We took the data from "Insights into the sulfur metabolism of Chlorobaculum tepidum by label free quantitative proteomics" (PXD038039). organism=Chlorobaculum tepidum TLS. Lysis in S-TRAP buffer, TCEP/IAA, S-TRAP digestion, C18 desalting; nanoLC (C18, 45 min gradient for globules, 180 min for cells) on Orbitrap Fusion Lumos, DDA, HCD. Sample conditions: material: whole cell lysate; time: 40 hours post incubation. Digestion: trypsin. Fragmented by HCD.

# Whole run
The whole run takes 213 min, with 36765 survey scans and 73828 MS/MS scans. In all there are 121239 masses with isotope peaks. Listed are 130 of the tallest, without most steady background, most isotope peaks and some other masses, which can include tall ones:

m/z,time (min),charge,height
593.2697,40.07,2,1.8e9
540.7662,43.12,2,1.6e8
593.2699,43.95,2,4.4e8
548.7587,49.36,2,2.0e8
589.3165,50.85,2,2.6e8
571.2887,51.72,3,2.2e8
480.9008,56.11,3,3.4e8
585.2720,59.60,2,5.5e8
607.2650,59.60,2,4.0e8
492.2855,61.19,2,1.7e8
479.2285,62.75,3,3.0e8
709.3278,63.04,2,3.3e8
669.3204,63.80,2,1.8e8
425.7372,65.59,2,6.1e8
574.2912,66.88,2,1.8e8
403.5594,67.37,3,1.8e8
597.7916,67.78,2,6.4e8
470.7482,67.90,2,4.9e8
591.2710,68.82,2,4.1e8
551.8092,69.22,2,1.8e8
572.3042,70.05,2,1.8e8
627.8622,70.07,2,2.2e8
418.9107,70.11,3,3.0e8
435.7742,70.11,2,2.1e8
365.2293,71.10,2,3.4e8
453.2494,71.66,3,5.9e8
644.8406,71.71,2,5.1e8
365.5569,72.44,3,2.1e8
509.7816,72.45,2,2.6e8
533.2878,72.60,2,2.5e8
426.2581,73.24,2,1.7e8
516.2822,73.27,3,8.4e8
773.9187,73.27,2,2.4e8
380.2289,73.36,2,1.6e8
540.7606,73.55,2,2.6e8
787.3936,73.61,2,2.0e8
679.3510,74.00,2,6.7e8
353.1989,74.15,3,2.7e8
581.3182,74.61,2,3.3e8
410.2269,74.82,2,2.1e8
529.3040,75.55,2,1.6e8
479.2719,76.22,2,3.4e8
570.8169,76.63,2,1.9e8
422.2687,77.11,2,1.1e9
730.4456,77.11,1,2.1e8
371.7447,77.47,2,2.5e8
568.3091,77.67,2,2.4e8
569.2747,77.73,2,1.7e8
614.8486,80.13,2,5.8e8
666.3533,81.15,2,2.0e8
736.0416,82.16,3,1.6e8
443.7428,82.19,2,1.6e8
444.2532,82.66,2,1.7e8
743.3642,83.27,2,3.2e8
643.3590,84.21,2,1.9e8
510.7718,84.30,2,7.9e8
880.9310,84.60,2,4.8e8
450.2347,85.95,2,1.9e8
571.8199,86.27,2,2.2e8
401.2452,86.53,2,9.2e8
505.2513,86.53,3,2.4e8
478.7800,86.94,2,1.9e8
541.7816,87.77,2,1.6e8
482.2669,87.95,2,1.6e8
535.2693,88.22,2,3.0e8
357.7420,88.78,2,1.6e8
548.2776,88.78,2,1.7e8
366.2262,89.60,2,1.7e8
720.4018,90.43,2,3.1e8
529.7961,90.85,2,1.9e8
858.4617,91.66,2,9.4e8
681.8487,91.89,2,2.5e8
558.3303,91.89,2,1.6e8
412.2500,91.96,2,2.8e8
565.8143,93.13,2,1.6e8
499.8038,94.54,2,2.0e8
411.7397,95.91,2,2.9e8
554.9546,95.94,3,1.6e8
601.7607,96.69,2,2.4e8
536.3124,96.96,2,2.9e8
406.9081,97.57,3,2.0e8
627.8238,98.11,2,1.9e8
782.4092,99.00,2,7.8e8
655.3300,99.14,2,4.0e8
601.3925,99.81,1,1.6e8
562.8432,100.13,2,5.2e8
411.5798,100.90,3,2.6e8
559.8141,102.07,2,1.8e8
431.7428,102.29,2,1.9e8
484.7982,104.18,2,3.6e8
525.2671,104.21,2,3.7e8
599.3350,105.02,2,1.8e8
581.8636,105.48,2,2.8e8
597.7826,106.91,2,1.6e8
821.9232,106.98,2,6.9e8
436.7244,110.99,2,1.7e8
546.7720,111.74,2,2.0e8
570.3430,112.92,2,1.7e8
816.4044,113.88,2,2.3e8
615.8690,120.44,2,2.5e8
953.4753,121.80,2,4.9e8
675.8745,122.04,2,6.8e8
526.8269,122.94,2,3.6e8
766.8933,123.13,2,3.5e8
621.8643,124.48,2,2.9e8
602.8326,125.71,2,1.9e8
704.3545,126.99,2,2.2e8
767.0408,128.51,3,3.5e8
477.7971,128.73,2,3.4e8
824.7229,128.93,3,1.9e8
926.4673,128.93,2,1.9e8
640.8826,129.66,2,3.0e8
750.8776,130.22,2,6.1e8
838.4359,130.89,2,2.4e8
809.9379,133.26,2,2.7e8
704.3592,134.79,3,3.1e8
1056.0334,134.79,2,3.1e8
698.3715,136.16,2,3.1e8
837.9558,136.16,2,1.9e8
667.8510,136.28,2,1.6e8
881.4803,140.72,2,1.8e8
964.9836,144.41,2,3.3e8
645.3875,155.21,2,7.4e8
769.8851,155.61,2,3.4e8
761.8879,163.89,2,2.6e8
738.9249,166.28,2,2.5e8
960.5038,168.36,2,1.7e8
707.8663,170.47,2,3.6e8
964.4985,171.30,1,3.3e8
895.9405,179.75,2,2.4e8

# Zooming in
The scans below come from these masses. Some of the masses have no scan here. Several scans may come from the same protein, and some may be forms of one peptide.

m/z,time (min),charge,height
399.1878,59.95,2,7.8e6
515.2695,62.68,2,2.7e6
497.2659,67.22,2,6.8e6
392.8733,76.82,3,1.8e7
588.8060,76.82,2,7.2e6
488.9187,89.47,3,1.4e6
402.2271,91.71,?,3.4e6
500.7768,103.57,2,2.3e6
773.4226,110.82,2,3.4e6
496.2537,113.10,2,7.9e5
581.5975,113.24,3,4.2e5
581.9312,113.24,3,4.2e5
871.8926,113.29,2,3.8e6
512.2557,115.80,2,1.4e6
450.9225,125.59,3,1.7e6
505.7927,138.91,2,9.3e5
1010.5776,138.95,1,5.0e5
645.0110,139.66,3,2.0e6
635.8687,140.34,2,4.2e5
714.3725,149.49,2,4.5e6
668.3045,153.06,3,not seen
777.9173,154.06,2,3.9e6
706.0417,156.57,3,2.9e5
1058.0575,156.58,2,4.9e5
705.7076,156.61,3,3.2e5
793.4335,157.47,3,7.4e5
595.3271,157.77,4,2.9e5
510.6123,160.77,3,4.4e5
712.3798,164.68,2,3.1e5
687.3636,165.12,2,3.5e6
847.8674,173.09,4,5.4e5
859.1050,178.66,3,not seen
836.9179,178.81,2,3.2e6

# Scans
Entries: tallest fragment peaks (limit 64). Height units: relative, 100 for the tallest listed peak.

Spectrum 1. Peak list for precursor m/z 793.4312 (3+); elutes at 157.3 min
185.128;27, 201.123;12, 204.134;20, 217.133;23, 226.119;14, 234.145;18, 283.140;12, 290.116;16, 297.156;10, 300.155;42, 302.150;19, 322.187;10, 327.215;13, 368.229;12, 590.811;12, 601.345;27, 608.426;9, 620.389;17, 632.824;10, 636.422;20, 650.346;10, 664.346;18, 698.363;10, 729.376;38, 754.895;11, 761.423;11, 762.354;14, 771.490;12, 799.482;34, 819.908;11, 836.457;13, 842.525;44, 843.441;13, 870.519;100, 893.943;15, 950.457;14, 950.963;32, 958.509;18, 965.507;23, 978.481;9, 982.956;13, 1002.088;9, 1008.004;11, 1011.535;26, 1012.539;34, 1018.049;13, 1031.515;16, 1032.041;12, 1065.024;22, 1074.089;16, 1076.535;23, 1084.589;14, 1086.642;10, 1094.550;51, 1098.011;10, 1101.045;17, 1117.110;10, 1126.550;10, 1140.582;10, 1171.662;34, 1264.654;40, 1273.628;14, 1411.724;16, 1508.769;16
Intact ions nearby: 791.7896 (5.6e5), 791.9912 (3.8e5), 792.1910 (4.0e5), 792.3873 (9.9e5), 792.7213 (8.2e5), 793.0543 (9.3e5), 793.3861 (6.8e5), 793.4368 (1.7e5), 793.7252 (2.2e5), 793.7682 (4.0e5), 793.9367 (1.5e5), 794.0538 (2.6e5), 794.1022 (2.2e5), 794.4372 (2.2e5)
Peptide: LGRPVLYAPFGIEETDRFIGK
Reliability: confident
From: Chlorophyllide reductase subunit Z (bchZ, Q8KAN1)
What each peak is: 204.13 y2, 300.16 int. GIE, 302.15 int. PFG, 327.22 b3, 608.43 a6, 620.39 y5, 632.82 y11²⁺, 636.42 b6, 754.90 y13²⁺, 771.49 a7, 799.48 b7, 836.46 y7, 842.53 a8, 870.52 b8, 965.51 y8, 1076.54 y9-H2O, 1094.55 y9, 1171.66 b11, 1264.65 y11, 1411.72 y12, 1508.77 y13

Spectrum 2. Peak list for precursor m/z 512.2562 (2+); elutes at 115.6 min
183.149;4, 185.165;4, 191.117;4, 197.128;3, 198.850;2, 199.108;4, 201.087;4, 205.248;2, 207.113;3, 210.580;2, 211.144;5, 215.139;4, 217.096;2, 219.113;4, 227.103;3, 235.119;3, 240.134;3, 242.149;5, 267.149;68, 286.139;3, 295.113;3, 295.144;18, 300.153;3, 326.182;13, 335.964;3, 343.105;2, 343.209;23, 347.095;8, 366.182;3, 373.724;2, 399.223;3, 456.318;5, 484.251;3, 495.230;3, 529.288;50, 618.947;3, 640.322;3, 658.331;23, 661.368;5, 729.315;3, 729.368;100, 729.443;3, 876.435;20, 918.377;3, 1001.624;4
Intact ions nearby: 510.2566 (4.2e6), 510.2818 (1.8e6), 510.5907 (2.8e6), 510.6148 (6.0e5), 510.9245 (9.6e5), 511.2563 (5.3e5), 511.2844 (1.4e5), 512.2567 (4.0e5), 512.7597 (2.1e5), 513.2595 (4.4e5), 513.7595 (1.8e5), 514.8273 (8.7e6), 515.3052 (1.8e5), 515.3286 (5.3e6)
Peptide: FFAEWPAR
Reliability: confident
From: SpoU rRNA methylase family protein (CT1888, Q8KBA1)
What each peak is: 191.12 int. FA-CO, 201.09 int. AE, 219.11 int. FA, 267.15 a2, 295.14 b2, 326.18 y3-NH3, 343.21 y3, 366.18 b3, 529.29 y4, 640.32 y5-H2O, 658.33 y5, 729.37 y6, 876.44 y7

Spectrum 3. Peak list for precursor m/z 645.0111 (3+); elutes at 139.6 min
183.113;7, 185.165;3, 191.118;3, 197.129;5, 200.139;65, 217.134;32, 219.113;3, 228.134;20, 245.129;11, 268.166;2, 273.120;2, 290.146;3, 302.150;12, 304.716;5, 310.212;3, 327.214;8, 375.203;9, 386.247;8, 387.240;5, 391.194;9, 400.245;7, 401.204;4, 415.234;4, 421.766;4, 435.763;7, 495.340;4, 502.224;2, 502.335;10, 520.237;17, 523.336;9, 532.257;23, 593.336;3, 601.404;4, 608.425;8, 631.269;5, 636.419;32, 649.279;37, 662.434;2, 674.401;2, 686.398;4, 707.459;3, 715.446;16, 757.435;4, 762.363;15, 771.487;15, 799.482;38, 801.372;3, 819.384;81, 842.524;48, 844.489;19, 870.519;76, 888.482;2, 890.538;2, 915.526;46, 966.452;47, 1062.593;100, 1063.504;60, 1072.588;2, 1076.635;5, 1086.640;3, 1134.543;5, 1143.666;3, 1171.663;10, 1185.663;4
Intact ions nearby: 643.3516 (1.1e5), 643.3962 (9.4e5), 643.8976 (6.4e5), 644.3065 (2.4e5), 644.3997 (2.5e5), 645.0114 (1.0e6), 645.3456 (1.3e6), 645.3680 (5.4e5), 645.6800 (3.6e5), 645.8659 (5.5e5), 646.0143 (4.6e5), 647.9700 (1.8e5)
Against scan 1, this peptide measures about 445.26 Da lighter. Shared peaks include scan 1's b3, b6, b7, b8 and b11. Moved by the same mass: scan 1's y7 to 391.19 (y3 here), y8 to 520.24 (y4 here), y9 to 649.28 (y5 here), y11 to 819.38 (y7 here), y12 to 966.45 (y8 here).
Peptide: LGRPVLYAPFGIEETDR
Reliability: confident
From: Chlorophyllide reductase subunit Z (bchZ, Q8KAN1)
What each peak is: 197.13 int. PV, 217.13 int. PF-CO, 245.13 int. PF, 273.12 y2-NH3, 290.15 y2, 302.15 int. PFG, 310.21 int. PVL, 327.21 b3, 391.19 y3, 400.25 b7²⁺, 415.23 int. PFGI, 435.76 b8²⁺, 495.34 a5, 502.22 y4-H2O, 520.24 y4, 523.34 b5, 532.26 y9²⁺, 608.43 a6, 631.27 y5-H2O, 636.42 b6, 649.28 y5, 762.36 y6, 771.49 a7, 799.48 b7, 801.37 y7-H2O, 819.38 y7, 842.52 a8, 870.52 b8, 966.45 y8, 1063.50 y9, 1134.54 y10, 1143.67 a11, 1171.66 b11
Probably co-isolated: NIFAENVTLLR (2+), giving 228.13 b2, 375.20 b3, 502.34 y4, 601.40 y5, 715.45 y6, 844.49 y7, 915.53 y8, 1062.59 y9

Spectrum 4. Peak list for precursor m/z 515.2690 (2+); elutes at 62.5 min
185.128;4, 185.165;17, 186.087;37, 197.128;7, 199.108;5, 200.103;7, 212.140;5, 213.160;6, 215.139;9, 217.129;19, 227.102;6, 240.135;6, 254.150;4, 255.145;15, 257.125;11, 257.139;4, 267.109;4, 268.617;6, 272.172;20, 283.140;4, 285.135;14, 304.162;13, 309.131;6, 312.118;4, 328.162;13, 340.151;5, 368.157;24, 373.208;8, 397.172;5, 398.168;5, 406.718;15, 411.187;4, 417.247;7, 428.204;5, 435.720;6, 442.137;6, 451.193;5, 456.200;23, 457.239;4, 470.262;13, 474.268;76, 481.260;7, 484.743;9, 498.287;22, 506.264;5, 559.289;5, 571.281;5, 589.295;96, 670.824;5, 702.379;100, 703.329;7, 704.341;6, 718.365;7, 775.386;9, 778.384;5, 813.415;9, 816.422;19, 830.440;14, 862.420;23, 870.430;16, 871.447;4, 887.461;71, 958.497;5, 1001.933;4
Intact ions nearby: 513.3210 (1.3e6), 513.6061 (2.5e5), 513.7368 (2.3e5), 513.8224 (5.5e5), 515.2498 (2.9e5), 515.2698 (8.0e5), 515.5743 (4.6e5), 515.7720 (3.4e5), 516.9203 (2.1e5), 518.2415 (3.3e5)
Peptide: AAGQLDGLER
Reliability: confident
From: SpoU rRNA methylase family protein (CT1888, Q8KBA1)
What each peak is: 186.09 int. GQ, 200.10 b3, 257.13 int. AGQ, 304.16 y2, 328.16 b4, 406.72 y7-H2O²⁺, 417.25 y3, 435.72 y8-NH3²⁺, 457.24 y4-NH3, 474.27 y4, 506.26 p-H2O²⁺, 571.28 y5-H2O, 589.30 y5, 702.38 y6, 813.42 y7-NH3, 830.44 y7, 870.43 y8-NH3, 887.46 y8, 958.50 y9

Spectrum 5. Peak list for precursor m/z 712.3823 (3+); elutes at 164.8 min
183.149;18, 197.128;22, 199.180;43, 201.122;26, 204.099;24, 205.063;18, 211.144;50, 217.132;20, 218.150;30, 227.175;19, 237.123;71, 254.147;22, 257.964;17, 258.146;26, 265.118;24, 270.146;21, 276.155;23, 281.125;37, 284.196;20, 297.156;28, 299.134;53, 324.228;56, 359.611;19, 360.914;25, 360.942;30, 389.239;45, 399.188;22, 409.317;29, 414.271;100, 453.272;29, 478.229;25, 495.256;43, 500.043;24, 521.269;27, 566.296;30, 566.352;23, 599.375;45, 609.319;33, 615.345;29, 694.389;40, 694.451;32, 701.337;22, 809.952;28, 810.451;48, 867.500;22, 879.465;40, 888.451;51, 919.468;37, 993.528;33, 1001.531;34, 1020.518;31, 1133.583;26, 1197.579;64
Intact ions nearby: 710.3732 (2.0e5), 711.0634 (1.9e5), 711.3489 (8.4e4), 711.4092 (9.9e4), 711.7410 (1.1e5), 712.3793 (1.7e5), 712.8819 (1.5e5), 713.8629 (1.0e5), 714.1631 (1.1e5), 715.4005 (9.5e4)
Peptide: no reliable match

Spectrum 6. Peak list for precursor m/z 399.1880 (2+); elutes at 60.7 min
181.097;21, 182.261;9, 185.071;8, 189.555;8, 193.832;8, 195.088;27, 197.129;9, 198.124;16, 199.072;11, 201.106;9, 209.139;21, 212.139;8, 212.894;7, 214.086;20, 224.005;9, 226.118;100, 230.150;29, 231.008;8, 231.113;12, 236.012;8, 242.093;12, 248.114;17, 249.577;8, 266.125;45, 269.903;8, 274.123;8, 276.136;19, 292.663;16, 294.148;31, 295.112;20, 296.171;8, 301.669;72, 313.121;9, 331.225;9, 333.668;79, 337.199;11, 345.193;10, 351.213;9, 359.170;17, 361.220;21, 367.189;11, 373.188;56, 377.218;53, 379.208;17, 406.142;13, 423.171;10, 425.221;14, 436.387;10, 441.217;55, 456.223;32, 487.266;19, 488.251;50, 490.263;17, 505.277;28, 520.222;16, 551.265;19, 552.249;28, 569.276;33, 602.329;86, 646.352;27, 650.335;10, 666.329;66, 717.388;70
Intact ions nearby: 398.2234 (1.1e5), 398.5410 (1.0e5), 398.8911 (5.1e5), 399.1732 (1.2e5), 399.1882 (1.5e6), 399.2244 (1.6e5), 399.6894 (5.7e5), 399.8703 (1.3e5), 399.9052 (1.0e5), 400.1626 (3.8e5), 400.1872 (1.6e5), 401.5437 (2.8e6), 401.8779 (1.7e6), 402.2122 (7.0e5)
Peptide: no confident match
Part of the spectrum fits: IAGHVAGVESVR (3+), giving 361.22 y3, 379.21 b4, 490.26 y4, 646.35 y6, 717.39 y7

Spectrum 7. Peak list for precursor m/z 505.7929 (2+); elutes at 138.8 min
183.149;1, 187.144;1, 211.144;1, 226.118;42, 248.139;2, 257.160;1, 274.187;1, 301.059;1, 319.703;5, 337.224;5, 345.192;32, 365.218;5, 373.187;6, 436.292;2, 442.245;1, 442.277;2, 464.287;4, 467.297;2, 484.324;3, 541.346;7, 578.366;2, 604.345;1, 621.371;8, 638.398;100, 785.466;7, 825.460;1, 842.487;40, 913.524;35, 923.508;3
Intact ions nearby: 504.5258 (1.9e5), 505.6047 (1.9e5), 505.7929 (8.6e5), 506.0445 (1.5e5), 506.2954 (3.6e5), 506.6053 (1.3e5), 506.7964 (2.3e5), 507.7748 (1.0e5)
Peptide: PAGFPGPIVR
Reliability: confident
From: Chlorophyllide reductase subunit Z (bchZ, Q8KAN1)
What each peak is: 183.15 int. PI-CO, 211.14 int. PI, 226.12 b3, 257.16 y2-NH3, 274.19 y2, 319.70 y6²⁺, 345.19 a4, 365.22 int. PGPI, 373.19 b4, 464.29 int. PGPIV, 467.30 y4-NH3, 484.32 y4, 541.35 y5, 621.37 y6-NH3, 638.40 y6, 785.47 y7, 825.46 y8-NH3, 842.49 y8, 913.52 y9

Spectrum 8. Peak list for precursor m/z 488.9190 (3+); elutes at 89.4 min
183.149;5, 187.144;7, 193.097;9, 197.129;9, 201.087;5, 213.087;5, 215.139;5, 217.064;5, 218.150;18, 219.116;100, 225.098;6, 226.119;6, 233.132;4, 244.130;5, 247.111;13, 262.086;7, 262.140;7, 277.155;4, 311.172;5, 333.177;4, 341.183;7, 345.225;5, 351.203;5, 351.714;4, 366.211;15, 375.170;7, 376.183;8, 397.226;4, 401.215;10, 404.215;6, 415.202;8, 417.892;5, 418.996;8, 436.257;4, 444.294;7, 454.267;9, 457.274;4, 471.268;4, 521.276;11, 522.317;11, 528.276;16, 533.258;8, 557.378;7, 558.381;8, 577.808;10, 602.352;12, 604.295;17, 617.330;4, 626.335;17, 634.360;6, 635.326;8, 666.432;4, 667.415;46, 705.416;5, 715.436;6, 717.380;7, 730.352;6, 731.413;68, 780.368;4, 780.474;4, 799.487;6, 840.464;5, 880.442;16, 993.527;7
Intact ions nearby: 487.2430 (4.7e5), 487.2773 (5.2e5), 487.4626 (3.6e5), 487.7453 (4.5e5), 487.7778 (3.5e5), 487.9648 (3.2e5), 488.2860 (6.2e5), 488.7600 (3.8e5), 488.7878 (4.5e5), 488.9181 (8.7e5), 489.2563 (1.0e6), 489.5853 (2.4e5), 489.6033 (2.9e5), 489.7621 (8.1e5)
Peptide: MPDKIYLAEADAK
Reliability: probable
From: Chlorophyllide reductase subunit Z (bchZ, Q8KAN1)
What each peak is: 218.15 y2, 333.18 y3, 404.22 y4, 533.26 y5, 604.30 y6, 717.38 y7, 880.44 y8, 993.53 y9

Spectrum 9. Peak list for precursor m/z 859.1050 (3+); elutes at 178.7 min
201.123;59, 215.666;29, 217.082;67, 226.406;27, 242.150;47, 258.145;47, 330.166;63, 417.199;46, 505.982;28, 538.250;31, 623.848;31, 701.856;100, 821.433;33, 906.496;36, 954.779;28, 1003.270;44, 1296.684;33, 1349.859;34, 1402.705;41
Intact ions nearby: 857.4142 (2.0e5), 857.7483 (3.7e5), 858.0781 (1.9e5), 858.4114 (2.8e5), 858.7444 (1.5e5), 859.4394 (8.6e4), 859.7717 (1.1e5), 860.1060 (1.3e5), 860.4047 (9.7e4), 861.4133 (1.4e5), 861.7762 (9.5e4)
Peptide: TVSELLQSLSDPSM[Oxidation]LHALVFDEK
Reliability: possible
From: SpoU rRNA methylase family protein (CT1888, Q8KBA1), if the peptide is right
What each peak is: 201.12 b2, 217.08 int. SE, 242.15 int. LQ, 258.15 y2-H2O, 330.17 int. SEL, 417.20 b4, 538.25 y4, 701.86 y12²⁺, 821.43 y7, 1402.71 y12

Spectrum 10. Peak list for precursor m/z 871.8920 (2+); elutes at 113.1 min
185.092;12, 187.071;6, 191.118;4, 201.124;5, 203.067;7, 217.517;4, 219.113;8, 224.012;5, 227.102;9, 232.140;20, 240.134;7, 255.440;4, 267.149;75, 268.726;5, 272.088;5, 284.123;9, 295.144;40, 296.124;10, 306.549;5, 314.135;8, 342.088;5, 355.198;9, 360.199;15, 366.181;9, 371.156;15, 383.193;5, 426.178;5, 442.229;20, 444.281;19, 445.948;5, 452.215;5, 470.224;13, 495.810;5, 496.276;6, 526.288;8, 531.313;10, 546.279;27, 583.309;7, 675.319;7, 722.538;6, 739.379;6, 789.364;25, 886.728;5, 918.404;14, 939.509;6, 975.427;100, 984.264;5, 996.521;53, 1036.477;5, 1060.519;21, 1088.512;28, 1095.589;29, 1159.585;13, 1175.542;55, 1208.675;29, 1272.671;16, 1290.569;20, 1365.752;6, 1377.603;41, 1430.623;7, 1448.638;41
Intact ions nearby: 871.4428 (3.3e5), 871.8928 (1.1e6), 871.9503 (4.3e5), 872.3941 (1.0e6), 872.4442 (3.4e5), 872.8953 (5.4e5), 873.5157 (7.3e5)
Peptide: FFASDSLGENEWQGR
Reliability: confident
From: Chlorophyllide reductase subunit Z (bchZ, Q8KAN1)
What each peak is: 187.07 int. GE, 191.12 int. FA-CO, 201.12 int. SL, 203.07 int. SD, 219.11 int. FA, 232.14 y2, 267.15 a2, 295.14 b2, 360.20 y3, 366.18 b3, 546.28 y4, 675.32 y5, 789.36 y6, 918.40 y7, 975.43 y8, 1088.51 y9, 1175.54 y10, 1290.57 y11, 1377.60 y12, 1430.62 y13-H2O, 1448.64 y13
Probably co-isolated: SPEGVLVGTVM[Oxidation]QGGPAAR (2+), giving 185.09 b2, 314.14 b3, 371.16 b4, 470.22 b5, 583.31 b6, 939.51 b10, 1060.52 y11, 1159.59 y12, 1272.67 y13

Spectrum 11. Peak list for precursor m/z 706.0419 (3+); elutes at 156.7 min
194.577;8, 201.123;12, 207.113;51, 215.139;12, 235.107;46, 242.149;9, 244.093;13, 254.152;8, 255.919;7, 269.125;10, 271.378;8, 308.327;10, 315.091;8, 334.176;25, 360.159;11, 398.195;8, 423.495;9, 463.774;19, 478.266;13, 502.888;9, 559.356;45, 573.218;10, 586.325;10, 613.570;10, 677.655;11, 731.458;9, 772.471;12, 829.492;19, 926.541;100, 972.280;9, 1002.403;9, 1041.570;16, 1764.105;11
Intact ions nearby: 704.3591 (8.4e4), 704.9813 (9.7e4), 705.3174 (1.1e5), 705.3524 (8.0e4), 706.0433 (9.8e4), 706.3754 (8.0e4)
Peptide: SFVVALDDVQDPGNVGTIIR via the M+1 peak
Reliability: probable
From: SpoU rRNA methylase family protein (CT1888, Q8KBA1)
What each peak is: 207.11 a2, 215.14 int. TI, 235.11 b2, 244.09 int. QD, 269.13 int. PGN, 334.18 b3, 463.77 y9²⁺, 559.36 y5, 772.47 y7, 829.49 y8, 926.54 y9, 1041.57 y10

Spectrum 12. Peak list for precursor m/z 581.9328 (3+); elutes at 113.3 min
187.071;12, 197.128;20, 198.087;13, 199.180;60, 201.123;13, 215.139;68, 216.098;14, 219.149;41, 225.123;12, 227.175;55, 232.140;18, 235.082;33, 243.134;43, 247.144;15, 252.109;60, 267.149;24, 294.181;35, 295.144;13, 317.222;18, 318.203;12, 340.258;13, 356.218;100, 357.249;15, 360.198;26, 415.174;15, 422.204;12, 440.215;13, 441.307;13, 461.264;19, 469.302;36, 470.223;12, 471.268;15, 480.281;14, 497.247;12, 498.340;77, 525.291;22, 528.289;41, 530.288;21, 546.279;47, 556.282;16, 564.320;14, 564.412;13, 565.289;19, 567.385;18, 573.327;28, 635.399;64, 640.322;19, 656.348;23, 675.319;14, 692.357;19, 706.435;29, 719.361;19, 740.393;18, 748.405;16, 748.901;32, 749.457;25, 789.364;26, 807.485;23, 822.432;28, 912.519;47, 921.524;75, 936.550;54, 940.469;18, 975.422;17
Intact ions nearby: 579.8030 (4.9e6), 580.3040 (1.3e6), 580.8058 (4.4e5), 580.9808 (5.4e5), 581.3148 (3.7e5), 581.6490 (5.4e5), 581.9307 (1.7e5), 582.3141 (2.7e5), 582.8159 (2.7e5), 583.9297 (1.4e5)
Peptide: FFASDSLGENEWQGR via the M+1 peak
Reliability: probable
From: Chlorophyllide reductase subunit Z (bchZ, Q8KAN1)
What each peak is: 232.14 y2, 267.15 a2, 295.14 b2, 360.20 y3, 546.28 y4, 675.32 y5, 789.36 y6, 975.42 y8

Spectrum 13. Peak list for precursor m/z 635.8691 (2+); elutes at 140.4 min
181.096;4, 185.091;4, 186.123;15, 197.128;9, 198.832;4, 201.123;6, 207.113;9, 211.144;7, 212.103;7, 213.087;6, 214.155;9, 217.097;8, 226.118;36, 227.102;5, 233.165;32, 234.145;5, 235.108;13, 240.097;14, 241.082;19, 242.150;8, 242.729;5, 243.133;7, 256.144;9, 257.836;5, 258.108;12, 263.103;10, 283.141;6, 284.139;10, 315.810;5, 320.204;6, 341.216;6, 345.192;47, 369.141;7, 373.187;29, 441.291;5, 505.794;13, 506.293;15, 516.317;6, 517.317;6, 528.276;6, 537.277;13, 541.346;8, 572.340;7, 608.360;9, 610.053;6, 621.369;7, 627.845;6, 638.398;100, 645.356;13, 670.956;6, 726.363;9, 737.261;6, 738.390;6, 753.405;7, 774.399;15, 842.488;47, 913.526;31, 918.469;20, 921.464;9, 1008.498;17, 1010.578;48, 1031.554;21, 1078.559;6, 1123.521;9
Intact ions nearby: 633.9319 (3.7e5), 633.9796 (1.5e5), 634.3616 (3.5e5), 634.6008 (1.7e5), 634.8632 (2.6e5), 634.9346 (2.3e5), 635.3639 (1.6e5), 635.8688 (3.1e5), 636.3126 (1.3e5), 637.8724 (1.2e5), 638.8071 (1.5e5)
Relative to scan 7, the neutral mass is about 260.15 Da heavier. Shared peaks include scan 7's y5, y6, y8 and y9.
Peptide: FIPAGFPGPIVR
Reliability: probable
From: Chlorophyllide reductase subunit Z (bchZ, Q8KAN1)
What each peak is: 226.12 int. PAG, 233.17 a2, 373.19 int. PAGF, 505.79 y10²⁺, 506.29 y10²⁺+i, 541.35 y5, 621.37 y6-NH3, 638.40 y6, 842.49 y8, 913.53 y9, 1010.58 y10
Probably co-isolated: QLLSWELEVR (2+), giving 242.15 b2, 516.32 y4, 645.36 y5, 918.47 y7, 1031.55 y8

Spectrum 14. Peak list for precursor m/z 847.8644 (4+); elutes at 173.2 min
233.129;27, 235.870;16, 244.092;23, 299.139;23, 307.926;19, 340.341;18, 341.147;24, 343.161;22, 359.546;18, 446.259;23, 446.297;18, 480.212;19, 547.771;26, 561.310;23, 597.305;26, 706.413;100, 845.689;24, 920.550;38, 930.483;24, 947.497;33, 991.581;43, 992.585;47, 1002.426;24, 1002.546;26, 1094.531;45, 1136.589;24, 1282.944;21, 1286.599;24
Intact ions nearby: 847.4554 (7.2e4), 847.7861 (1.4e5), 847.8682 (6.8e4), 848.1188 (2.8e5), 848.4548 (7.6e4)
Peptide: unassigned
Part of the spectrum fits: NPLHVVESAM[Oxidation]VGADIATIPYSVIK (3+), giving 446.30 y4, 561.31 b5, 706.41 y6, 920.55 y8, 947.50 b9, 991.58 y9, 1094.53 b10

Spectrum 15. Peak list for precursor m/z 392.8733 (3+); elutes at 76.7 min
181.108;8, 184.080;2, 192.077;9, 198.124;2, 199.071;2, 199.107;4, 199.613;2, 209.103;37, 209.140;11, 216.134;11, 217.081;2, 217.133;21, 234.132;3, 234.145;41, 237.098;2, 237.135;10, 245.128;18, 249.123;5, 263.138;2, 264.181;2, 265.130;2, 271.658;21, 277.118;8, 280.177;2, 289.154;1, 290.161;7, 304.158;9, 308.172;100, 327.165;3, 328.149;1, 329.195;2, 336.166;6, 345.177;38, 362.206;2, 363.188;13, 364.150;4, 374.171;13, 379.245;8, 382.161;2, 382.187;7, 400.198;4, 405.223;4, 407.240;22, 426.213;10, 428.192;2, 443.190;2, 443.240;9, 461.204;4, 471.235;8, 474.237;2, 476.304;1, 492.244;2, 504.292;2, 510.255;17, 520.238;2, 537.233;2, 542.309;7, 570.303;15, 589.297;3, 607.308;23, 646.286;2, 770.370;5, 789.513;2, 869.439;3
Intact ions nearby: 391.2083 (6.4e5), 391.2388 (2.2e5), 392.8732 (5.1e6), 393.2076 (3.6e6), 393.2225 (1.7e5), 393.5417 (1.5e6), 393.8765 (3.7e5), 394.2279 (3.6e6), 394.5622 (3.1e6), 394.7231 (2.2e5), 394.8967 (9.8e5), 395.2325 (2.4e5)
Peptide: VAHVYPFESK
Reliability: confident
From: Chlorophyllide reductase subunit Z (bchZ, Q8KAN1)
What each peak is: 181.11 int. AH-CO, 199.07 int. ES-H2O, 209.10 int. AH, 209.14 int. HV-CO, 216.13 y2-H2O, 217.08 int. ES, 217.13 int. PF-CO, 234.15 y2, 237.14 int. HV, 245.13 int. PF, 249.12 int. FE-CO, 263.14 int. VY, 277.12 int. FE, 280.18 a3, 290.16 b3-H2O, 304.16 y5²⁺, 308.17 b3, 345.18 y3-H2O, 363.19 y3, 364.15 int. FES, 374.17 int. PFE, 379.25 a4, 400.20 int. HVY, 407.24 b4, 426.21 y7-H2O²⁺, 461.20 int. PFES, 471.24 int. AHVY, 492.24 y4-H2O, 510.26 y4, 537.23 int. YPFE, 542.31 a5, 570.30 b5, 589.30 y5-H2O, 607.31 y5, 770.37 y6, 869.44 y7

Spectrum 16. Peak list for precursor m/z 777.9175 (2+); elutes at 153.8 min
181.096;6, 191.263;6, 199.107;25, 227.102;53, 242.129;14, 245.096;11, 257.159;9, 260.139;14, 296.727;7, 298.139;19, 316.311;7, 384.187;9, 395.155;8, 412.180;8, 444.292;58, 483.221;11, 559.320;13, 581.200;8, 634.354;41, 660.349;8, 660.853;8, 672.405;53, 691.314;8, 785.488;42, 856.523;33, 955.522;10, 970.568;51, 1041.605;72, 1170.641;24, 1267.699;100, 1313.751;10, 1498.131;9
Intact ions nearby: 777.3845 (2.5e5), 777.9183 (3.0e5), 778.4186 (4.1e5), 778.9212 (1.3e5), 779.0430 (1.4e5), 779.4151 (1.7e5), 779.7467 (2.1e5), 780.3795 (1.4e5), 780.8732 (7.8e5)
Peptide: WTPEANAILDGIVR
Reliability: confident
From: Chlorophyllide reductase subunit Z (bchZ, Q8KAN1)
What each peak is: 181.10 int. TP-H2O, 199.11 int. TP, 227.10 int. PE, 257.16 y2-NH3, 260.14 a2, 298.14 int. PEA, 412.18 int. PEAN, 444.29 y4, 483.22 int. PEANA, 559.32 y5, 634.35 y12²⁺, 672.41 y6, 785.49 y7, 856.52 y8, 970.57 y9, 1041.61 y10, 1170.64 y11, 1267.70 y12

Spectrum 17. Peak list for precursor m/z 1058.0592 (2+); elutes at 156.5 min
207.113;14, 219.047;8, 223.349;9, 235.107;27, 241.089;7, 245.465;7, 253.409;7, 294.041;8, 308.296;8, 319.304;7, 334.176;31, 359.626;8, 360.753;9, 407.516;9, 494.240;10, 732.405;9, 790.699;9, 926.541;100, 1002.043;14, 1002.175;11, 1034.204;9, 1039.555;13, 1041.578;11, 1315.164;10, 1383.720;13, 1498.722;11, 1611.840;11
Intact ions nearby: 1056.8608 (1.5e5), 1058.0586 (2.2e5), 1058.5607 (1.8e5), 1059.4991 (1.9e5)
Peptide: SFVVALDDVQDPGNVGTIIR
Reliability: probable
From: SpoU rRNA methylase family protein (CT1888, Q8KBA1)
What each peak is: 207.11 a2, 235.11 b2, 334.18 b3, 732.41 b7, 926.54 y9, 1041.58 y10, 1383.72 y13, 1498.72 y14, 1611.84 y15

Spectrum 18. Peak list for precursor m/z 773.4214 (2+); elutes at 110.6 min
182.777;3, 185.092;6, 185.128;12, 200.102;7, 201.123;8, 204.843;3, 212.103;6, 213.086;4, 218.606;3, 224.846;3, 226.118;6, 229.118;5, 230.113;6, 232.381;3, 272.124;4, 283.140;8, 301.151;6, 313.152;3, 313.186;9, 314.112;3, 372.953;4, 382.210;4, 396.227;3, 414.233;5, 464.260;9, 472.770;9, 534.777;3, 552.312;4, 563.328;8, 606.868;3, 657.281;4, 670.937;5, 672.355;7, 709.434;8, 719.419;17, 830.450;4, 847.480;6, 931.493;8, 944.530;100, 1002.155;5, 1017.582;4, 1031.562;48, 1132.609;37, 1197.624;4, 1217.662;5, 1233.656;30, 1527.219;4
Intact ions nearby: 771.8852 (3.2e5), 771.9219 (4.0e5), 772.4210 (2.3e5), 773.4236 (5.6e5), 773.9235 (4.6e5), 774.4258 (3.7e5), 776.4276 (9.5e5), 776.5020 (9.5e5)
Peptide: LAQTTSPQGVVAAFR
Reliability: confident
From: SpoU rRNA methylase family protein (CT1888, Q8KBA1)
What each peak is: 185.09 int. SP, 185.13 b2, 200.10 int. AQ, 212.10 int. QT-H2O, 226.12 int. PQ, 230.11 int. QT, 283.14 int. PQG, 301.15 int. AQT, 313.15 int. SPQ, 313.19 b3, 382.21 int. PQGV, 396.23 b4-H2O, 414.23 b4, 464.26 y4, 472.77 y9²⁺, 552.31 int. PQGVVA, 563.33 y5, 672.36 y13-H2O²⁺, 719.42 y7, 830.45 y8-NH3, 847.48 y8, 944.53 y9, 1031.56 y10, 1132.61 y11, 1233.66 y12

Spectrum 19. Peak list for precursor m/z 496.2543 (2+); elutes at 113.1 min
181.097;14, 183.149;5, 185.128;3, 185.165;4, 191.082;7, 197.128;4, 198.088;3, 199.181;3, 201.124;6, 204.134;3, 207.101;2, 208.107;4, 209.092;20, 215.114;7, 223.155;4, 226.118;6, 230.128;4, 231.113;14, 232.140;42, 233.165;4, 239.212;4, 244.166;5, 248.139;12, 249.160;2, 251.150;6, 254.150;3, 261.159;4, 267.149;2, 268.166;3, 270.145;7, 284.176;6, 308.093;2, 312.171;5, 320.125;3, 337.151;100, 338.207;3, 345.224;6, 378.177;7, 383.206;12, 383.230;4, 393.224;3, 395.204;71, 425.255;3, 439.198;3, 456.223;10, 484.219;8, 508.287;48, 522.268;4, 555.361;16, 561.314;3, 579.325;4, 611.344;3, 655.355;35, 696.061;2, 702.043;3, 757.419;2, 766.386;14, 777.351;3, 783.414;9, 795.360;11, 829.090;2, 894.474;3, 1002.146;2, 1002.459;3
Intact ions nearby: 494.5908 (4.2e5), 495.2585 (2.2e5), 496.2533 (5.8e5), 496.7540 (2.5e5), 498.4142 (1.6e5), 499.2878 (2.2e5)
Peptide: [Gln->pyro-Glu]-QPQFLYGR
Reliability: confident
From: Chlorophyllide reductase subunit Z (bchZ, Q8KAN1)
What each peak is: 181.10 a2, 191.08 b2-H2O, 209.09 b2, 215.11 y2-NH3, 226.12 int. PQ, 232.14 y2, 233.17 int. FL-CO, 261.16 int. FL, 320.13 b3-NH3, 337.15 b3, 378.18 y3-NH3, 395.20 y3, 456.22 a4, 484.22 b4, 508.29 y4, 655.36 y5, 766.39 y6-NH3, 783.41 y6

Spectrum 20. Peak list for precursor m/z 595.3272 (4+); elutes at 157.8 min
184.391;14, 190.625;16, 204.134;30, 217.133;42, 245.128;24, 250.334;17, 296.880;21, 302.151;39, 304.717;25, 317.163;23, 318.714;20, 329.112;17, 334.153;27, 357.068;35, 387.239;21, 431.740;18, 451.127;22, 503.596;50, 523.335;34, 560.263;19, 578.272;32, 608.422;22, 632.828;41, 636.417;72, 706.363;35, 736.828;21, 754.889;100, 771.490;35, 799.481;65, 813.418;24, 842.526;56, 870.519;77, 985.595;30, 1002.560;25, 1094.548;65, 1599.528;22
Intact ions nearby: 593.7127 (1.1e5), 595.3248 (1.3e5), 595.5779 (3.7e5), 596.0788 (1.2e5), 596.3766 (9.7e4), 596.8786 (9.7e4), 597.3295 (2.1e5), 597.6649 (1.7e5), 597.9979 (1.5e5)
The same neutral mass as scan 1, in a different charge state. Recurring here: that scan's b6, b7, b8, y2, y9, y11²⁺ and y13²⁺.
Peptide: LGRPVLYAPFGIEETDRFIGK
Reliability: probable
From: Chlorophyllide reductase subunit Z (bchZ, Q8KAN1)
What each peak is: 204.13 y2, 217.13 int. PF-CO, 245.13 int. PF, 302.15 int. PFG, 318.71 b6²⁺, 503.60 y13³⁺, 523.34 b5, 608.42 a6, 632.83 y11²⁺, 636.42 b6, 706.36 y12²⁺, 754.89 y13²⁺, 771.49 a7, 799.48 b7, 842.53 a8, 870.52 b8, 1094.55 y9

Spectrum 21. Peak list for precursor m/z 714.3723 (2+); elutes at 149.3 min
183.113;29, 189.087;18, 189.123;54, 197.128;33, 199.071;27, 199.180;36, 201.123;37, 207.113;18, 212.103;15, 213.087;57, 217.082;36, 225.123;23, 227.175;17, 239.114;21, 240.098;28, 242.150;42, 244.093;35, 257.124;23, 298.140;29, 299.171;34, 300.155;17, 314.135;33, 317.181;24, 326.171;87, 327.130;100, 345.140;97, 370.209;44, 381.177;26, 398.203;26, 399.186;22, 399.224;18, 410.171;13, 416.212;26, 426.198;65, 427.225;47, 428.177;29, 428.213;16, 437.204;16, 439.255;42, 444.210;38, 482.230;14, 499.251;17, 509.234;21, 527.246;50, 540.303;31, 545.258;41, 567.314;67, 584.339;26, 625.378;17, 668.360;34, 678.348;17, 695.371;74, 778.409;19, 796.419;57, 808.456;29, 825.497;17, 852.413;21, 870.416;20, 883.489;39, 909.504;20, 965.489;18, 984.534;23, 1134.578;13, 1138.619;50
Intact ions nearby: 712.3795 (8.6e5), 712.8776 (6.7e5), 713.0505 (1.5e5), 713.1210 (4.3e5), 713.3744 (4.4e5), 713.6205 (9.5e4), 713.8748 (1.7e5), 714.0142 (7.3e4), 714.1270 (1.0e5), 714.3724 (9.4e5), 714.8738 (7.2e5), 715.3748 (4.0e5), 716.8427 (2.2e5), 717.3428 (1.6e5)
Peptide: GADTVTPDILQQLG
Reliability: confident
From: Chlorophyllide reductase subunit Z (bchZ, Q8KAN1)
What each peak is: 189.12 y2, 244.09 b3, 299.17 y3-H2O, 300.16 y3-NH3, 314.14 int. TPD, 317.18 y3, 326.17 int. PDI, 327.13 b4-H2O, 345.14 b4, 370.21 int. LQQ, 399.22 int. TVTP, 416.21 a5, 426.20 b5-H2O, 428.21 y4-NH3, 439.26 int. PDIL, 444.21 b5, 527.25 b6-H2O, 545.26 b6, 567.31 int. PDILQ, 695.37 int. PDILQQ, 852.41 b9-H2O, 870.42 b9, 883.49 y8, 965.49 b10-H2O, 984.53 y9

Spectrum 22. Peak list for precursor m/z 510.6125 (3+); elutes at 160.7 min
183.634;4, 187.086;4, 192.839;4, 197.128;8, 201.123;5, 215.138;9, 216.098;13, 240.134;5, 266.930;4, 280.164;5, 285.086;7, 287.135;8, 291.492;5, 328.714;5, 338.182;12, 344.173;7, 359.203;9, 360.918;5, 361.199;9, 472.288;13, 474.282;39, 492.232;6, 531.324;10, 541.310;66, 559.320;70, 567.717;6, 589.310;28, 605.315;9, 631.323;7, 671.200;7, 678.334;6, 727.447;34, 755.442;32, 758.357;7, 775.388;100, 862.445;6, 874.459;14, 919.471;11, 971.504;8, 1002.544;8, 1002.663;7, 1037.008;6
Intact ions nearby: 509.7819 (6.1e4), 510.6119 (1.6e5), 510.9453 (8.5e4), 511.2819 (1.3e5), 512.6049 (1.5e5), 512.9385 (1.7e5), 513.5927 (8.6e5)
Peptide: RTTLSPVWDLWR
Reliability: confident
From: Chlorophyllide reductase subunit Z (bchZ, Q8KAN1)
What each peak is: 197.13 int. PV, 201.12 int. LS, 215.14 int. TL, 280.16 b5²⁺, 344.17 y2-NH3, 359.20 b3, 361.20 y2, 472.29 b4, 474.28 y3, 531.32 a5, 541.31 b5-H2O, 559.32 b5, 589.31 y4, 727.45 a7, 755.44 b7, 758.36 y5-NH3, 775.39 y5, 874.46 y6, 971.50 y7

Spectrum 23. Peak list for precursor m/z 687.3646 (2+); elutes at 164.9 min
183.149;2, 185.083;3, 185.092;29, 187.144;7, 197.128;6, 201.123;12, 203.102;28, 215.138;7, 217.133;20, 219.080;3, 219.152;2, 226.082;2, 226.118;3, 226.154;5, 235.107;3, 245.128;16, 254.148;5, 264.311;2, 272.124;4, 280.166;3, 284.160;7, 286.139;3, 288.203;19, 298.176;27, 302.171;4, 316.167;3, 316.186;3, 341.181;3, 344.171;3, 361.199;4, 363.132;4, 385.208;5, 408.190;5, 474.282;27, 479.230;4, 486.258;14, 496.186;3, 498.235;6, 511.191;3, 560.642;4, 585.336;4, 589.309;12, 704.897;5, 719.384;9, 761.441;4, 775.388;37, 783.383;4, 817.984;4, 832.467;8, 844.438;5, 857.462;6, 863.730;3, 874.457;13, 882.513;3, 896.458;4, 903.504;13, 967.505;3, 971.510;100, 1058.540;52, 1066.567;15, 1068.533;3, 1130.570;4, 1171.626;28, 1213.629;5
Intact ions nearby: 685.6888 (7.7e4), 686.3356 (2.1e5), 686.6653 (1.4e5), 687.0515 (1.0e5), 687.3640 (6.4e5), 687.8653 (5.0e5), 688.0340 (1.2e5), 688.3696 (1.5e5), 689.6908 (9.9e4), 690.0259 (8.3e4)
Compared with scan 22, the neutral mass is about 156.10 Da lighter. The peaks in common include that scan's y2, y3, y4, y5, y6 and y7. Moved by the same mass: that scan's b3 to 203.10 (b2 here), b4 to 316.19 (b3 here).
Peptide: TTLSPVWDLWR
Reliability: confident
From: Chlorophyllide reductase subunit Z (bchZ, Q8KAN1)
What each peak is: 185.09 b2-H2O, 187.14 int. TL-CO, 197.13 int. PV, 201.12 int. LS, 203.10 b2, 215.14 int. TL, 284.16 int. SPV, 298.18 b3-H2O, 302.17 int. TLS, 316.19 b3, 344.17 y2-NH3, 361.20 y2, 385.21 b4-H2O, 474.28 y3, 486.26 y7²⁺, 498.24 int. PVWD, 589.31 y4, 775.39 y5, 874.46 y6, 971.51 y7, 1058.54 y8, 1171.63 y9

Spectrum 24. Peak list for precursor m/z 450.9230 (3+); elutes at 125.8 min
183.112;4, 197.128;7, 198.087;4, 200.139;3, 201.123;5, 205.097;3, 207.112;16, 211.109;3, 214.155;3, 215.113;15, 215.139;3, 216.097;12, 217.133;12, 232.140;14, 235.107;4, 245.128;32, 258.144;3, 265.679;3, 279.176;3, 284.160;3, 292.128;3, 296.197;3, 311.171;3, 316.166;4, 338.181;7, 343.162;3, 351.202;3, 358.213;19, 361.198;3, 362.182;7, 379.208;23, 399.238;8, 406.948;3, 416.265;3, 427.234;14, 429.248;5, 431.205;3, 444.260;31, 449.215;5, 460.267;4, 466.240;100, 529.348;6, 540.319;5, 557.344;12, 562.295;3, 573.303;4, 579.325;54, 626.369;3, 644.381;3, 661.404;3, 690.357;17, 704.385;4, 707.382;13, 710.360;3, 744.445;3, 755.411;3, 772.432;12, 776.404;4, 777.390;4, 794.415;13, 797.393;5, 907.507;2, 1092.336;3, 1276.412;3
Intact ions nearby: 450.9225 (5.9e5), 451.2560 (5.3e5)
Peptide: KAPFISQISFGR
Reliability: confident
From: Chlorophyllide reductase subunit Z (bchZ, Q8KAN1)
What each peak is: 183.11 b2-NH3, 198.09 int. SQ-H2O, 200.14 b2, 201.12 int. IS, 205.10 int. FG, 207.11 int. SF-CO, 215.11 y2-NH3, 216.10 int. SQ, 217.13 int. PF-CO, 232.14 y2, 235.11 int. SF, 245.13 int. PF, 279.18 b5²⁺, 292.13 int. SFG, 316.17 int. APF, 358.21 int. PFI, 361.20 y3-H2O, 362.18 y3-NH3, 379.21 y3, 416.27 a4, 427.23 b4-NH3, 429.25 int. APFI, 444.26 b4, 449.22 y4-NH3, 466.24 y4, 529.35 a5, 540.32 b5-NH3, 557.34 b5, 562.30 y5-NH3, 573.30 int. PFISQ, 579.33 y5, 626.37 b6-H2O, 644.38 b6, 690.36 y6-NH3, 707.38 y6, 755.41 b7-NH3, 772.43 b7, 776.40 y7-H2O, 777.39 y7-NH3, 794.42 y7, 907.51 y8

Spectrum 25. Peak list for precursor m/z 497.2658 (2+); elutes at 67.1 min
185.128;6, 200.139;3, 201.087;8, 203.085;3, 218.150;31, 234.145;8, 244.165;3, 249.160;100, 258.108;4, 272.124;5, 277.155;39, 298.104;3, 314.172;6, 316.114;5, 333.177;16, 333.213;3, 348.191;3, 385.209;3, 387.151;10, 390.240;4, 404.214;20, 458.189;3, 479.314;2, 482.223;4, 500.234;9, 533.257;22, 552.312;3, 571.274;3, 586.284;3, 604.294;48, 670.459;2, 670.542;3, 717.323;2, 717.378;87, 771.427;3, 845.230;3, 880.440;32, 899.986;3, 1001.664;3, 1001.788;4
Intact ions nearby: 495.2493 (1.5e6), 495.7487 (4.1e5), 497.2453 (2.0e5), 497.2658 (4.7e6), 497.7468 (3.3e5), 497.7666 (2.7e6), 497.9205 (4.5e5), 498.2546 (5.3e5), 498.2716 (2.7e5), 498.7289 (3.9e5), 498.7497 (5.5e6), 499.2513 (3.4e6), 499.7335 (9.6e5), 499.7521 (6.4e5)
Compared with scan 8, the neutral mass is about 471.22 Da lighter. Recurring here: that scan's y2, y3, y4, y5, y6, y7 and y8.
Peptide: IYLAEADAK
Reliability: confident
From: Chlorophyllide reductase subunit Z (bchZ, Q8KAN1)
What each peak is: 185.13 int. LA, 200.14 y2-H2O, 201.09 int. AE, 218.15 y2, 249.16 a2, 258.11 int. ADA, 272.12 int. AEA, 277.16 b2, 298.10 int. EAD-H2O, 314.17 int. LAE, 316.11 int. EAD, 333.18 y3, 348.19 int. YLA, 385.21 int. LAEA, 387.15 int. AEAD, 390.24 b3, 404.21 y4, 533.26 y5, 586.28 y6-H2O, 604.29 y6, 717.38 y7, 880.44 y8

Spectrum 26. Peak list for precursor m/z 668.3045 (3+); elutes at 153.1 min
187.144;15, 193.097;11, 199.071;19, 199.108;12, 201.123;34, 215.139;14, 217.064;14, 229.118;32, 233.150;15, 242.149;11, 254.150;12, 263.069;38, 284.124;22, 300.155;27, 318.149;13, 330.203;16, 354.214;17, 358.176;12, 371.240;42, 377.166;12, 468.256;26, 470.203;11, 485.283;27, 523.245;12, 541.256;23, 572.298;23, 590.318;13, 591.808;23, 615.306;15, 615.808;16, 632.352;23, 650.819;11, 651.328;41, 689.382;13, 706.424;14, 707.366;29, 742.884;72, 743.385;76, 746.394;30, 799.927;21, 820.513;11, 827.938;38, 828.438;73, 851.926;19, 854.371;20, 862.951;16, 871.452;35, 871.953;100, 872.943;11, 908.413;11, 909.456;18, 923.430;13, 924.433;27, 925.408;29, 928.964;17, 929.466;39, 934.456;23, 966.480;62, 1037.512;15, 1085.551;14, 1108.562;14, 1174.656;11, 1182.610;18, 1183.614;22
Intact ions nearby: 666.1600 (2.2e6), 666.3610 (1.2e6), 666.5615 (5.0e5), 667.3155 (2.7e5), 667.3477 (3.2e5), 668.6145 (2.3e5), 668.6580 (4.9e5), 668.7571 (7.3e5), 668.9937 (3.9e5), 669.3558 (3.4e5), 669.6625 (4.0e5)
Peptide: no peptide assigned

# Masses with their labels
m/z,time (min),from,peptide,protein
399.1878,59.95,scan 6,unassigned,-
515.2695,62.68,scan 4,AAGQLDGLER,SpoU rRNA methylase family protein (Q8KBA1)
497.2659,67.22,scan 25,IYLAEADAK,bchZ
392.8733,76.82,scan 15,VAHVYPFESK,bchZ
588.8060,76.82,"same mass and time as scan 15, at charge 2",VAHVYPFESK,bchZ
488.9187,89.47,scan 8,MPDKIYLAEADAK,bchZ
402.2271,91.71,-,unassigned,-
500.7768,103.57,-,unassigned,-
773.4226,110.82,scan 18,LAQTTSPQGVVAAFR,SpoU rRNA methylase family protein (Q8KBA1)
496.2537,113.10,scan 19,[Gln->pyro-Glu]-QPQFLYGR,bchZ
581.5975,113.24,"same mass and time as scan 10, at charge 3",FFASDSLGENEWQGR,bchZ
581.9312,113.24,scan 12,FFASDSLGENEWQGR via the M+1 peak,bchZ
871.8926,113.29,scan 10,FFASDSLGENEWQGR,bchZ
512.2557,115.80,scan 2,FFAEWPAR,SpoU rRNA methylase family protein (Q8KBA1)
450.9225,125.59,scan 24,KAPFISQISFGR,bchZ
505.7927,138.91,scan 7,PAGFPGPIVR,bchZ
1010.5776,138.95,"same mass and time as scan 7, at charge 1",PAGFPGPIVR,bchZ
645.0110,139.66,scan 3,LGRPVLYAPFGIEETDR,bchZ
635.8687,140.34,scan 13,FIPAGFPGPIVR,bchZ
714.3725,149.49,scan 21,GADTVTPDILQQLG,bchZ
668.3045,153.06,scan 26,unassigned,-
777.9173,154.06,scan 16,WTPEANAILDGIVR,bchZ
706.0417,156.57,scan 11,SFVVALDDVQDPGNVGTIIR via the M+1 peak,SpoU rRNA methylase family protein (Q8KBA1)
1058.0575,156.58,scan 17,SFVVALDDVQDPGNVGTIIR,SpoU rRNA methylase family protein (Q8KBA1)
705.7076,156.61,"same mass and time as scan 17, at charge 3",SFVVALDDVQDPGNVGTIIR,SpoU rRNA methylase family protein (Q8KBA1)
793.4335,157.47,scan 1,LGRPVLYAPFGIEETDRFIGK,bchZ
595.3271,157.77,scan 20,LGRPVLYAPFGIEETDRFIGK,bchZ
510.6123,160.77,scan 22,RTTLSPVWDLWR,bchZ
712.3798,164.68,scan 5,unassigned,-
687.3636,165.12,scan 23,TTLSPVWDLWR,bchZ
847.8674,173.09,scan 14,unassigned,-
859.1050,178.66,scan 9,TVSELLQSLSDPSM[Oxidation]LHALVFDEK (uncertain),"SpoU rRNA methylase family protein (Q8KBA1), if the peptide is right"
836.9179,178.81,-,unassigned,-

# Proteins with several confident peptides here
- Scans 1, 3, 7, 8, 10, 12, 13, 15, 16, 19, 20, 21, 22, 23, 24 and 25: 14 peptides of Chlorophyllide reductase subunit Z (bchZ, Q8KAN1). These scans cover residues 119-133, 187-196, 224-244, 264-275, 333-353, 356-367, 416-441 and 455-468 of its 468 residues.
- Scans 2, 4, 11, 17 and 18: 4 peptides of SpoU rRNA methylase family protein (CT1888, Q8KBA1). These scans cover residues 62-71, 87-101, 115-134 and 203-210 of its 263 residues. Scan 9 may belong here too.